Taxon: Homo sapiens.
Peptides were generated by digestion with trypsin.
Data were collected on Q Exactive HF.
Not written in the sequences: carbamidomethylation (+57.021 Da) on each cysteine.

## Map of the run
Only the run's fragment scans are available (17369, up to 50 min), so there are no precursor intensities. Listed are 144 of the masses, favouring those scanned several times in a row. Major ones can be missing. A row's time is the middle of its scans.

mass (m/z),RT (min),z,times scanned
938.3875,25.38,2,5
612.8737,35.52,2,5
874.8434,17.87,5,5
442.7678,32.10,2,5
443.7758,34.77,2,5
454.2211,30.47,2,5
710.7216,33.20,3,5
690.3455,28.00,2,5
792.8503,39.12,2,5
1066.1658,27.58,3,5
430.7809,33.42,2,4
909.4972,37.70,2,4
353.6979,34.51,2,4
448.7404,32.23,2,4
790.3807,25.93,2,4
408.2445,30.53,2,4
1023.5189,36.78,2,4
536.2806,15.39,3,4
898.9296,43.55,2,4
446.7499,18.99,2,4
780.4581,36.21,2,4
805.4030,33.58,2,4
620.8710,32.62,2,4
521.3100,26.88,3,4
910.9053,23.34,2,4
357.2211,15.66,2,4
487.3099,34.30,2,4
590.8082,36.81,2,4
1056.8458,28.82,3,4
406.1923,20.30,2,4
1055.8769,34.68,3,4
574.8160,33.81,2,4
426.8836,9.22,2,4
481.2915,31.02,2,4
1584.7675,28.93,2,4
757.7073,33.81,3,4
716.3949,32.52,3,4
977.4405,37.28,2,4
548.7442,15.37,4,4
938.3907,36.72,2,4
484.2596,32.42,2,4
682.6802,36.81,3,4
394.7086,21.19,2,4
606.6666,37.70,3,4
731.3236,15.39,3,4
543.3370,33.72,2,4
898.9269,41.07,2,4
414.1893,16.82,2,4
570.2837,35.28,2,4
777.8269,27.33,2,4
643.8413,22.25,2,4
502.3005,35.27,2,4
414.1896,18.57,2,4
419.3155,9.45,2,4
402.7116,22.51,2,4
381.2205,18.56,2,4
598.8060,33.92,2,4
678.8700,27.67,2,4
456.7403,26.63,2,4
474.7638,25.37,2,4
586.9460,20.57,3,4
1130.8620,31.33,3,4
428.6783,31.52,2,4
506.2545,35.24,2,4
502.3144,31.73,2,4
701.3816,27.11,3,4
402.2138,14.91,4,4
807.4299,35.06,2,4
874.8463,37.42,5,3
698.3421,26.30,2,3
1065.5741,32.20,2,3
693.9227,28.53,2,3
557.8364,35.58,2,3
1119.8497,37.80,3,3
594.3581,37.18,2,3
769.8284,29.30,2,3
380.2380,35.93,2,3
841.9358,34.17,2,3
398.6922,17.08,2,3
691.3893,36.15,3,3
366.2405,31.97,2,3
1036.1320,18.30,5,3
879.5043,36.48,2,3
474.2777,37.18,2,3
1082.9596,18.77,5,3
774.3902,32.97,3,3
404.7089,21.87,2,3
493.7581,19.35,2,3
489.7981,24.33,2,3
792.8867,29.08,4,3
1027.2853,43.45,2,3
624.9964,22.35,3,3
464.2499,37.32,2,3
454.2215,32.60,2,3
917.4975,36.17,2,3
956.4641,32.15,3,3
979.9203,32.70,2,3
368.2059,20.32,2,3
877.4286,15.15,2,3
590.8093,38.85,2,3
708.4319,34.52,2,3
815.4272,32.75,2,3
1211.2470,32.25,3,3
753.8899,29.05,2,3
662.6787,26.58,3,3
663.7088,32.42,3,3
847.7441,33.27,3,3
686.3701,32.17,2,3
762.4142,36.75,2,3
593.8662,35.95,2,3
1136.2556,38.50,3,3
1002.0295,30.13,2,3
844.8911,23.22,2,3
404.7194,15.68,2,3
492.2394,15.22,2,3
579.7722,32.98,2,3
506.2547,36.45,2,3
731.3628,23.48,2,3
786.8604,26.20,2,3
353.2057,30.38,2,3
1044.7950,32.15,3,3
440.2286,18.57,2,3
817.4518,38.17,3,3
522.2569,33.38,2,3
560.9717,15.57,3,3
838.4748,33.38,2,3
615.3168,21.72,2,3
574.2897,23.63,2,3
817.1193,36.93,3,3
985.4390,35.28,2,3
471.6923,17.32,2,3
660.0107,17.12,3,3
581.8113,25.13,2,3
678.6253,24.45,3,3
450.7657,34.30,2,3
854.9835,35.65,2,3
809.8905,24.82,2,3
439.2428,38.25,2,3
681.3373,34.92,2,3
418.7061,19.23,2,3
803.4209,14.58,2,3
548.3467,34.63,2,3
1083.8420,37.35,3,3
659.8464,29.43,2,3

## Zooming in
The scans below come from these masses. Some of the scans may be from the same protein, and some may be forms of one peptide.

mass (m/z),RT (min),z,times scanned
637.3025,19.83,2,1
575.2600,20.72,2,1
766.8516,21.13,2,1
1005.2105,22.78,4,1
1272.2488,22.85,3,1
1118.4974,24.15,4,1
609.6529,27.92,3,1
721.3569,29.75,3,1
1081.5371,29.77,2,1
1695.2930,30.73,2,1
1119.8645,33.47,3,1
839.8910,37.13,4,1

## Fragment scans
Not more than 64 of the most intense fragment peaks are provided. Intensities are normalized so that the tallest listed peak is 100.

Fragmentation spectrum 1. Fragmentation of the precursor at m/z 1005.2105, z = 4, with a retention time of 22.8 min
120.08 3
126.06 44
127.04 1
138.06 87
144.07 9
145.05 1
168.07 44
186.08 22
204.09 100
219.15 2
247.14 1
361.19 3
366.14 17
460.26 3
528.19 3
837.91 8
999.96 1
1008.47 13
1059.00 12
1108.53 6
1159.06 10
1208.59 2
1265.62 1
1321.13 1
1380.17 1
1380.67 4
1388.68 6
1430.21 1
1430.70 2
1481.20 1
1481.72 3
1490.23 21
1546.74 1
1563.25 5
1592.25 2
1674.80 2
Peptide: FVNVTVTPEDQCRPNNVCTGVLTR and an N-glycan of composition HexNAc3Hex3Fuc1 (+1241.454 Da), position not fixed by the fragments
Est. probability: 90%
Could also be: none
Fragment matches: 204.09: oxonium HexNAc, 138.06: oxonium HexNAc fragment, 168.07: oxonium HexNAc-2H2O, 186.08: oxonium HexNAc-H2O, 1490.23: Y1++, 366.14: oxonium HexHexNAc, 1008.47: y17++, 1059.00: y18++, 1159.06: y20++, 144.07: oxonium HexNAc fragment, 837.91: y14++, 1108.53: y19++, 1388.68: Y0++, 1563.25: Y1+Fuc++, 460.26: b4+, 528.19: oxonium Hex2HexNAc, 120.08: Imm-F, 361.19: b3+, 1208.59: y21++, 219.15: a2+, 1265.62: y22++, 1546.74: b13+, 247.14: b2+, 999.96: y17-NH3++

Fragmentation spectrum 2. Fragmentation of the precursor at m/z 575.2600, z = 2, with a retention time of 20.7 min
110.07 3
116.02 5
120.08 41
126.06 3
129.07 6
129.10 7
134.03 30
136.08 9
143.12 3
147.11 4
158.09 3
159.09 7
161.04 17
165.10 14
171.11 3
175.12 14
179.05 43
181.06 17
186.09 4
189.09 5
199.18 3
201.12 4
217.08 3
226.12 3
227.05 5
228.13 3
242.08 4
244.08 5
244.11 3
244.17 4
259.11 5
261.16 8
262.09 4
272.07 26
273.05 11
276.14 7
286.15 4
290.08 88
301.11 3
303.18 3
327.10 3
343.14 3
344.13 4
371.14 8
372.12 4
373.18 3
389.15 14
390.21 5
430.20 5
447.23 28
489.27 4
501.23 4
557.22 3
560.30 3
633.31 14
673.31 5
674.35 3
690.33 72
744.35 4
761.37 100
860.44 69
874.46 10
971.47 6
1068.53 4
Peptide: CQ[Deamidated]VAGWGSQR
Est. probability: 99%
Could also be: none
Fragment matches: 761.37: y7+, 290.08: b2+, 690.33: y6+, 860.44: y8+, 447.23: y4+, 272.07: b2-H2O+, 633.31: y5+, 389.15: b3+, 175.12: y1+, 273.05: b2-NH3+, 371.14: b3-H2O+, 159.09: Imm-W, 971.47: y9-H2O+, 129.07: internal-AG, 430.20: y4-NH3+, 673.31: y6-NH3+, 390.21: y3+, 262.09: a2+, 372.12: b3-NH3+, 744.35: y7-NH3+, 286.15: y2-NH3+, 143.12: internal-VA-CO, 228.13: internal-VAG, 244.11: internal-GW, 158.09: y1-NH3+, 171.11: internal-VA, 373.18: y3-NH3+, 303.18: y2+

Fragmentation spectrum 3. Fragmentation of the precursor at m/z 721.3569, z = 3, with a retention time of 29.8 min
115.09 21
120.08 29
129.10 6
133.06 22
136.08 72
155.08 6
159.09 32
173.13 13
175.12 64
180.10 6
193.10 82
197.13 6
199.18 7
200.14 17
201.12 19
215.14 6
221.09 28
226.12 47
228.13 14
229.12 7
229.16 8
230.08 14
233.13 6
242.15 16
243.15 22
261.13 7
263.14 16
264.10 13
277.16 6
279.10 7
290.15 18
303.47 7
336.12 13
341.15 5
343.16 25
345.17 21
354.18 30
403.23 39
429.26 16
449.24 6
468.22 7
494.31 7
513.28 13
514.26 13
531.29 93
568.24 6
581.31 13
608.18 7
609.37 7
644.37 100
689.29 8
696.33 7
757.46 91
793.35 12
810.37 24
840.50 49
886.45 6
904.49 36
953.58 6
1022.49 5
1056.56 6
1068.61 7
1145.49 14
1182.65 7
Peptide: GYDPQQNLNDLM[Oxidation]LLQLDR
Est. probability: 99%
Could also be: none
Fragment matches: 644.37: y5+, 531.29: y4+, 757.46: y6+, 193.10: a2+, 136.08: Imm-Y, 175.12: y1+, 840.50: y7-CH4SO+, 226.12: internal-PQ, 403.23: y3+, 904.49: y7+, 354.18: internal-PQQ, 221.09: b2+, 343.16: internal-LND, 201.12: internal-DL-CO, 290.15: y2+, 200.14: internal-NL-CO, 242.15: internal-LQ, 228.13: internal-NL, 230.08: internal-ND, 1145.49: b10+, 581.31: internal-PQQNL, 514.26: y4-NH3+, 336.12: b3+, 513.28: y4-H2O+, 689.29: b6+, 229.12: internal-DL, 1182.65: y10-CH4SO+, 468.22: internal-PQQN, 261.13: internal-LM[Oxidation], 279.10: internal-YD, 1068.61: y9-CH4SO+, 953.58: y8-CH4SO+, 233.13: internal-LM[Oxidation]-CO, 341.15: internal-DPQ

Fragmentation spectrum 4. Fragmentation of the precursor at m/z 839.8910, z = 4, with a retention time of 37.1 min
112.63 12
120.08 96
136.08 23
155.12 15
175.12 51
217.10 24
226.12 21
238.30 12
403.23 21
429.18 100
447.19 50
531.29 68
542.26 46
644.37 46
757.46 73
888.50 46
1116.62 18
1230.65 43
Relative to scan 3, the neutral mass is about 1194.49 Da heavier. Recurring here: scan 3's y1+, y3+, y4+, y5+ and y6+.
Peptide: [Gln->pyro-Glu]-QTFSISSM[Oxidation]SENGYDPQQNLNDLMLLQLDR
Est. probability: 90%
Could also be: none
Fragment matches: 429.18: b4-H2O+, 120.08: Imm-F, 757.46: y6+, 531.29: y4+, 175.12: y1+, 447.19: b4+, 888.50: y7+, 542.26: b5-H2O+, 644.37: y5+, 1230.65: y10+, 136.08: Imm-Y, 226.12: internal-PQ, 403.23: y3+, 1116.62: y9+

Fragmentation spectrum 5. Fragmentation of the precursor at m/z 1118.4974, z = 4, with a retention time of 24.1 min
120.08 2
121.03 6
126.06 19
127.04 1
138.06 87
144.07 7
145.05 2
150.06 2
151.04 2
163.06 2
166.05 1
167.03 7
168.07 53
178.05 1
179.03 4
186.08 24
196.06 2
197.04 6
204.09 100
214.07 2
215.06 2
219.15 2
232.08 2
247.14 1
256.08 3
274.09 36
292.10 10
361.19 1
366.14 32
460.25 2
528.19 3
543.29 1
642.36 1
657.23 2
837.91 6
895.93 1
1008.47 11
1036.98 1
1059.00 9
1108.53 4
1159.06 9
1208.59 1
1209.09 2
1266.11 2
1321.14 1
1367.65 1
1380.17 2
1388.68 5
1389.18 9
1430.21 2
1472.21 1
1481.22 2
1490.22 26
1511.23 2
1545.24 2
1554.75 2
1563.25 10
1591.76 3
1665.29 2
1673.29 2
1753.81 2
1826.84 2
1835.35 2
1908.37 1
Peptide: FVNVTVTPEDQCRPNNVCTGVLTR plus an N-glycan of composition HexNAc3Hex4Fuc1NeuAc1 (+1694.603 Da), site not determined
Est. probability: 90%
Could also be: none
Fragment matches: 204.09: oxonium HexNAc, 138.06: oxonium HexNAc fragment, 168.07: oxonium HexNAc-2H2O, 274.09: oxonium NeuAc-H2O, 366.14: oxonium HexHexNAc, 1490.22: Y1++, 186.08: oxonium HexNAc-H2O, 1008.47: y17++, 292.10: oxonium NeuAc, 1563.25: Y1+Fuc++, 1389.18: Y0++ M+1, 1159.06: y20++, 1059.00: y18++, 144.07: oxonium HexNAc fragment, 837.91: y14++, 1388.68: Y0++, 1108.53: y19++, 528.19: oxonium Hex2HexNAc, 1591.76: Y2++, 1209.09: y21++ M+1, 219.15: a2+, 460.25: b4+, 1753.81: Y4++, 657.23: oxonium HexHexNAcNeuAc, 120.08: Imm-F, 361.19: b3+, 642.36: b6-H2O+, 247.14: b2+, 1208.59: y21++, 543.29: b5-H2O+

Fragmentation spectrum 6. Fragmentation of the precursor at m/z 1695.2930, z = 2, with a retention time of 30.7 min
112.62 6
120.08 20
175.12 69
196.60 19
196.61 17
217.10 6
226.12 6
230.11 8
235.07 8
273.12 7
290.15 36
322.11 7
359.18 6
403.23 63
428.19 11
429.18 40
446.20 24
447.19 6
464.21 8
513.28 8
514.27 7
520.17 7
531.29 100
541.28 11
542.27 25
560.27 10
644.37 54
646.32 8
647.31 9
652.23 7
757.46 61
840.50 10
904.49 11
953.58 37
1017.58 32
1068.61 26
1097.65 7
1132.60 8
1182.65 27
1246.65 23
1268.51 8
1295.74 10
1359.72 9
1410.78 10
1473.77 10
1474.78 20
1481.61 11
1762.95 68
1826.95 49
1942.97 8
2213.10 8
Compared with scan 4, the neutral mass is about 33.04 Da heavier. Recurring here: scan 4's y1+, y3+, y4+, y5+ and y6+.
Peptide: QTFSISSM[Oxidation]SENGYDPQQNLNDLM[Oxidation]LLQLDR
Est. probability: 99%
Could also be: none
Fragment matches: 531.29: y4+, 175.12: y1+, 1762.95: y15-CH4SO+, 403.23: y3+, 757.46: y6+, 644.37: y5+, 1826.95: y15+, 953.58: y8-CH4SO+, 290.15: y2+, 1017.58: y8+, 1182.65: y10-CH4SO+, 1068.61: y9-CH4SO+, 446.20: b4-H2O+, 1246.65: y10+, 120.08: Imm-F, 904.49: y7+, 840.50: y7-CH4SO+, 1473.77: y12+, 560.27: b5-NH3+, 1295.74: y11-CH4SO+, 647.31: b6-NH3+, 1359.72: y11+, 235.07: internal-SM[Oxidation], 1132.60: y9+, 464.21: b4+, 646.32: b6-H2O+, 513.28: y4-H2O+, 230.11: b2+, 1268.51: b12-NH3+, 322.11: internal-SSM[Oxidation], 514.27: y4-NH3+, 273.12: y2-NH3+, 447.19: b4-NH3+, 359.18: b3-H2O+, 226.12: internal-PQ

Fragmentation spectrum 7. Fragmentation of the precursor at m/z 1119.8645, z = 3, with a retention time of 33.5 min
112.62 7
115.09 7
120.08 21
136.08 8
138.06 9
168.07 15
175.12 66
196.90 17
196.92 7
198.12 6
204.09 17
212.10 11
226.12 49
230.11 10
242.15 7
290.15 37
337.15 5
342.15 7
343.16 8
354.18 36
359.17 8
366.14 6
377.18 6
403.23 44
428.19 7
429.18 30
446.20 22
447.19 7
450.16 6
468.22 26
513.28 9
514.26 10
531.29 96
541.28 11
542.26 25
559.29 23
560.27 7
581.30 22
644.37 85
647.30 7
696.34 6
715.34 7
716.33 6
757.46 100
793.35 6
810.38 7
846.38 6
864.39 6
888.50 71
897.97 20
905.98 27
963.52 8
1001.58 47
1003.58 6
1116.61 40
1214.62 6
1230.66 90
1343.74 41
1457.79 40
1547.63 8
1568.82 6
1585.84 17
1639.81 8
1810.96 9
Against scan 6, this peptide measures about 32.00 Da lighter. Recurring here: scan 6's b2+, y1+, y2+, y3+, y4+, y5+ and y6+.
Peptide: QTFSISSMSENGYDPQQNLNDLMLLQLDR
Est. probability: 99%
Could also be: none
Fragment matches: 757.46: y6+, 531.29: y4+, 1230.66: y10+, 644.37: y5+, 888.50: y7+, 175.12: y1+, 226.12: internal-PQ, 1001.58: y8+, 403.23: y3+, 1343.74: y11+, 1116.61: y9+, 1457.79: y12+, 290.15: y2+, 354.18: internal-PQQ, 905.98: y15++, 468.22: internal-PQQN, 559.29: b5-H2O+, 446.20: b4-H2O+, 581.30: internal-PQQNL, 120.08: Imm-F, 1585.84: y13+, 212.10: b2-H2O+, 514.26: y4-NH3+, 230.11: b2+, 1810.96: y15+, 513.28: y4-H2O+, 136.08: Imm-Y, 343.16: internal-LND, 359.17: b3-H2O+, 1547.63: b14+, 647.30: b6-NH3+, 447.19: b4-NH3+, 242.15: internal-LQ, 560.27: b5-NH3+, 1568.82: y13-NH3+, 377.18: b3+, 864.39: b8-H2O+, 450.16: internal-NGYD, 198.12: internal-PQ-CO

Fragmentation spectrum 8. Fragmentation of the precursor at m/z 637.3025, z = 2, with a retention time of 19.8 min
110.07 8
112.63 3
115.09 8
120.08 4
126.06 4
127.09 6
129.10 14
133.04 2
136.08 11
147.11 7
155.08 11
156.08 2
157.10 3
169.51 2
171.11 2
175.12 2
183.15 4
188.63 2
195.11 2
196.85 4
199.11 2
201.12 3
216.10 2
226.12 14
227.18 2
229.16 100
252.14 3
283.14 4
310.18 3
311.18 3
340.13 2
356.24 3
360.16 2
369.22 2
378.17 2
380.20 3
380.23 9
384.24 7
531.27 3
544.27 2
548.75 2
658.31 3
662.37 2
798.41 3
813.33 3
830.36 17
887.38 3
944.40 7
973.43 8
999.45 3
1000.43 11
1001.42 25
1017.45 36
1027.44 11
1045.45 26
Peptide: RGGICNGDGGTPL
Est. probability: 99%
Could also be: none
Fragment matches: 229.16: y2+, 1017.45: a11+, 1045.45: b11+, 830.36: b8+, 1027.44: b11-H2O+, 384.24: b4+, 944.40: b10+, 813.33: b8-NH3+, 887.38: b9+, 658.31: b6+, 356.24: a4+, 133.04: Imm-C(cam), 199.11: internal-TP, 369.22: y4-H2O+, 216.10: internal-GGT, 544.27: b5+, 171.11: internal-GI

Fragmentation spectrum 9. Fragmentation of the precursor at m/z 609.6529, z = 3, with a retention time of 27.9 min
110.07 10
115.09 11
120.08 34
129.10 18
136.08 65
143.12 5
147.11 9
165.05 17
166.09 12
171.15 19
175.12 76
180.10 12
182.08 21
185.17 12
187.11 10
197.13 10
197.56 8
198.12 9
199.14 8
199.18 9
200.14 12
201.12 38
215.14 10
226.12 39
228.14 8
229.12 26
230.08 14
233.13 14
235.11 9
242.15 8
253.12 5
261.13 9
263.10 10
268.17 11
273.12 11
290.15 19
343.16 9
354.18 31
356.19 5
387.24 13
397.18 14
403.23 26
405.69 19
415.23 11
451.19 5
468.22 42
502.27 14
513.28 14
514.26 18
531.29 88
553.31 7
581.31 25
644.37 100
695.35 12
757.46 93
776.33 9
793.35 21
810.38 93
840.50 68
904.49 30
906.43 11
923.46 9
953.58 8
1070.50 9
Relative to scan 3, this peptide measures about 335.11 Da lighter. Shared peaks include scan 3's y1+, y2+, y3+, y4+, y5+, y6+ and y7+. Moved by the same mass: that scan's b6+ to 354.18 (b3+ here), b10+ to 810.38 (b7+ here).
Peptide: PQQNLNDLM[Oxidation]LLQLDR
Est. probability: 99%
Could also be: none
Fragment matches: 644.37: y5+, 757.46: y6+, 810.38: b7+, 531.29: y4+, 175.12: y1+, 840.50: y7-CH4SO+, 468.22: b4+, 226.12: b2+, 201.12: internal-DL-CO, 354.18: b3+, 904.49: y7+, 229.12: internal-DL, 403.23: y3+, 581.31: b5+, 793.35: b7-NH3+, 290.15: y2+, 514.26: y4-NH3+, 230.08: internal-ND, 233.13: internal-LM[Oxidation]-CO, 502.27: internal-M[Oxidation]LLQ, 513.28: y4-H2O+, 695.35: b6+, 200.14: internal-NL-CO, 273.12: y2-NH3+, 906.43: b8-NH3+, 1070.50: b9+, 261.13: internal-LM[Oxidation], 923.46: b8+, 343.16: internal-LND, 198.12: a2+, 242.15: internal-LQ, 953.58: y8-CH4SO+, 228.14: internal-NL, 553.31: a5+, 356.19: internal-QNL, 451.19: b4-NH3+

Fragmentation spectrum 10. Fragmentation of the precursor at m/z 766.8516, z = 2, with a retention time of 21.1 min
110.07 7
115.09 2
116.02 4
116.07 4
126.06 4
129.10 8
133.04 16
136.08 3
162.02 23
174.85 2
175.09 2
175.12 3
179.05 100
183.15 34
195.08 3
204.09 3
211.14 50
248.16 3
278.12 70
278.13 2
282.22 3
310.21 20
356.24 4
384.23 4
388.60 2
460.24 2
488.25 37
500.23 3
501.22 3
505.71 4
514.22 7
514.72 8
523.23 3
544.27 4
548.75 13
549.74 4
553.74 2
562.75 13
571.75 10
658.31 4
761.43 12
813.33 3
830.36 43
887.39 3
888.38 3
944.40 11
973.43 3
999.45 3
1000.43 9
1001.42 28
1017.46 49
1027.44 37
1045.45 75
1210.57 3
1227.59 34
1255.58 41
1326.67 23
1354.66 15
Relative to scan 8, the neutral mass is about 259.10 Da heavier. Shared peaks include scan 8's b4+, b5+, b6+, b8+, b9+, b10+ and b11+. Moved by the same mass: scan 8's y2+ to 488.25 (y4+ here).
Peptide: RGGICNGDGGTPLVC
Est. probability: 99%
Could also be: none
Fragment matches: 179.05: y1+, 1045.45: b11+, 278.12: y2+, 211.14: internal-PL, 1017.46: a11+, 830.36: b8+, 1255.58: b13+, 1027.44: b11-H2O+, 488.25: y4+, 1227.59: a13+, 183.15: internal-PL-CO, 1326.67: a14+, 310.21: internal-PLV, 133.04: Imm-C(cam), 1354.66: b14+, 562.75: b12-H2O++, 944.40: b10+, 571.75: b12++, 514.72: b11-H2O++ M+1, 514.22: b11-H2O++, 658.31: b6+, 544.27: b5+, 356.24: a4+, 384.23: b4+, 887.39: b9+, 813.33: b8-NH3+, 523.23: b11++

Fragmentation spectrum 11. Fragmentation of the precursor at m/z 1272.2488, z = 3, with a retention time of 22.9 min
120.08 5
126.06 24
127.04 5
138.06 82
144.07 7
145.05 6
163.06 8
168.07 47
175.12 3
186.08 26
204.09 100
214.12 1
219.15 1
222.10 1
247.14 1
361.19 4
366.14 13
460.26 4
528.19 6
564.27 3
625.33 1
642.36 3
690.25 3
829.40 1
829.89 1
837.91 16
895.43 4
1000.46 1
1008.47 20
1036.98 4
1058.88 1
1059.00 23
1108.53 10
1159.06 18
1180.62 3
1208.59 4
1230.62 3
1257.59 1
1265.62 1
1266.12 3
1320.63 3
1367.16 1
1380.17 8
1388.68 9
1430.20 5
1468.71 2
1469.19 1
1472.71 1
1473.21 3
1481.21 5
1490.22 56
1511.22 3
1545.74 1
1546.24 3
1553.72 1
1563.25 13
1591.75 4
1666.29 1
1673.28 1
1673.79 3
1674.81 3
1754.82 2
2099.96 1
Peptide: FVNVTVTPEDQCRPNNVCTGVLTR with an N-glycan of composition HexNAc2Hex3Fuc1 (+1038.375 Da); the site is not settled
Est. probability: 90%
Could also be: none
Fragment matches: 204.09: oxonium HexNAc, 138.06: oxonium HexNAc fragment, 1490.22: Y1++, 168.07: oxonium HexNAc-2H2O, 186.08: oxonium HexNAc-H2O, 1059.00: y18++, 1008.47: y17++, 1159.06: y20++, 837.91: y14++, 1563.25: Y1+Fuc++, 366.14: oxonium HexHexNAc, 1108.53: y19++, 1388.68: Y0++, 144.07: oxonium HexNAc fragment, 528.19: oxonium Hex2HexNAc, 120.08: Imm-F, 460.26: b4+, 895.43: y15++, 361.19: b3+, 1208.59: y21++, 1591.75: Y2++, 1674.81: y14+, 642.36: b6-H2O+, 175.12: y1+, 1266.12: y22++ M+1, 247.14: b2+, 219.15: a2+, 214.12: internal-VN, 1265.62: y22++, 829.40: y14-NH3++, 2099.96: y18-NH3+

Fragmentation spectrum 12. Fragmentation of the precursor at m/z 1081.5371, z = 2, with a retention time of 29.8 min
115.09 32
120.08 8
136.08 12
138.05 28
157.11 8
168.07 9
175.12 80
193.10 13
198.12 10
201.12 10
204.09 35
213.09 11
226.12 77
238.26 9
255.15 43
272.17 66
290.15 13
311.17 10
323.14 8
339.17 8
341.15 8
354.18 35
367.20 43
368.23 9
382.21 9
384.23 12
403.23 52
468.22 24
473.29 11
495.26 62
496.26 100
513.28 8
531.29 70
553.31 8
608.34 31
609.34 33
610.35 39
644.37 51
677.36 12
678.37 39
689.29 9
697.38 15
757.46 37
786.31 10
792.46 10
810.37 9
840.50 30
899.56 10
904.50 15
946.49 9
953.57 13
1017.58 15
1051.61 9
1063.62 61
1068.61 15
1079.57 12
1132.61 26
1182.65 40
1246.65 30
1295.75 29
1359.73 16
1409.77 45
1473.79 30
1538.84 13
Same neutral mass as scan 3, in a different charge state and at about the same time. Recurring here: that scan's b6+, y1+, y2+, y3+, y4+, y5+, y6+ and y7+.
Peptide: GYDPQQNLNDLM[Oxidation]LLQLDR
Est. probability: 99%
Could also be: none
Fragment matches: 175.12: y1+, 531.29: y4+, 403.23: y3+, 644.37: y5+, 1409.77: y12-CH4SO+, 1182.65: y10-CH4SO+, 757.46: y6+, 354.18: internal-PQQ, 1473.79: y12+, 1246.65: y10+, 840.50: y7-CH4SO+, 1132.61: y9+, 468.22: internal-PQQN, 1359.73: y11+, 1068.61: y9-CH4SO+, 904.50: y7+, 1017.58: y8+, 953.57: y8-CH4SO+, 290.15: y2+, 193.10: a2+, 136.08: Imm-Y, 786.31: b7-NH3+, 689.29: b6+, 513.28: y4-H2O+, 157.11: y1-H2O+, 341.15: internal-DPQ

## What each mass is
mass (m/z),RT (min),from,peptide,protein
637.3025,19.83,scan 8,RGGICNGDGGTPL,AZU1
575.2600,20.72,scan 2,CQ[Deamidated]VAGWGSQR,AZU1
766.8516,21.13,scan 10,RGGICNGDGGTPLVC,AZU1
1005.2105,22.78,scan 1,"FVNVTVTPEDQCRPNNVCTGVLTR and an N-glycan of composition HexNAc3Hex3Fuc1 (+1241.454 Da), position not fixed by the fragments",AZU1
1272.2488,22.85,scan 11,"FVNVTVTPEDQCRPNNVCTGVLTR plus an N-glycan of composition HexNAc2Hex3Fuc1 (+1038.375 Da), site not determined",AZU1
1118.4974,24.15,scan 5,FVNVTVTPEDQCRPNNVCTGVLTR with an N-glycan of composition HexNAc3Hex4Fuc1NeuAc1 (+1694.603 Da) (unlocalised),AZU1
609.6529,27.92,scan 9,PQQNLNDLM[Oxidation]LLQLDR,AZU1
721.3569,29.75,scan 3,GYDPQQNLNDLM[Oxidation]LLQLDR,AZU1
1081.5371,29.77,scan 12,GYDPQQNLNDLM[Oxidation]LLQLDR,AZU1
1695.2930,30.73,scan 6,QTFSISSM[Oxidation]SENGYDPQQNLNDLM[Oxidation]LLQLDR,AZU1
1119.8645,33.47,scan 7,QTFSISSMSENGYDPQQNLNDLMLLQLDR,AZU1
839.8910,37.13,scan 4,[Gln->pyro-Glu]-QTFSISSM[Oxidation]SENGYDPQQNLNDLMLLQLDR,AZU1

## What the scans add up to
- Scans 1, 2, 3, 4, 5, 6, 7, 8, 9, 10, 11 and 12: 7 peptides of Azurocidin (AZU1, P20160). These scans cover residues 95-123, 149-158 and 169-207 of its 251 residues.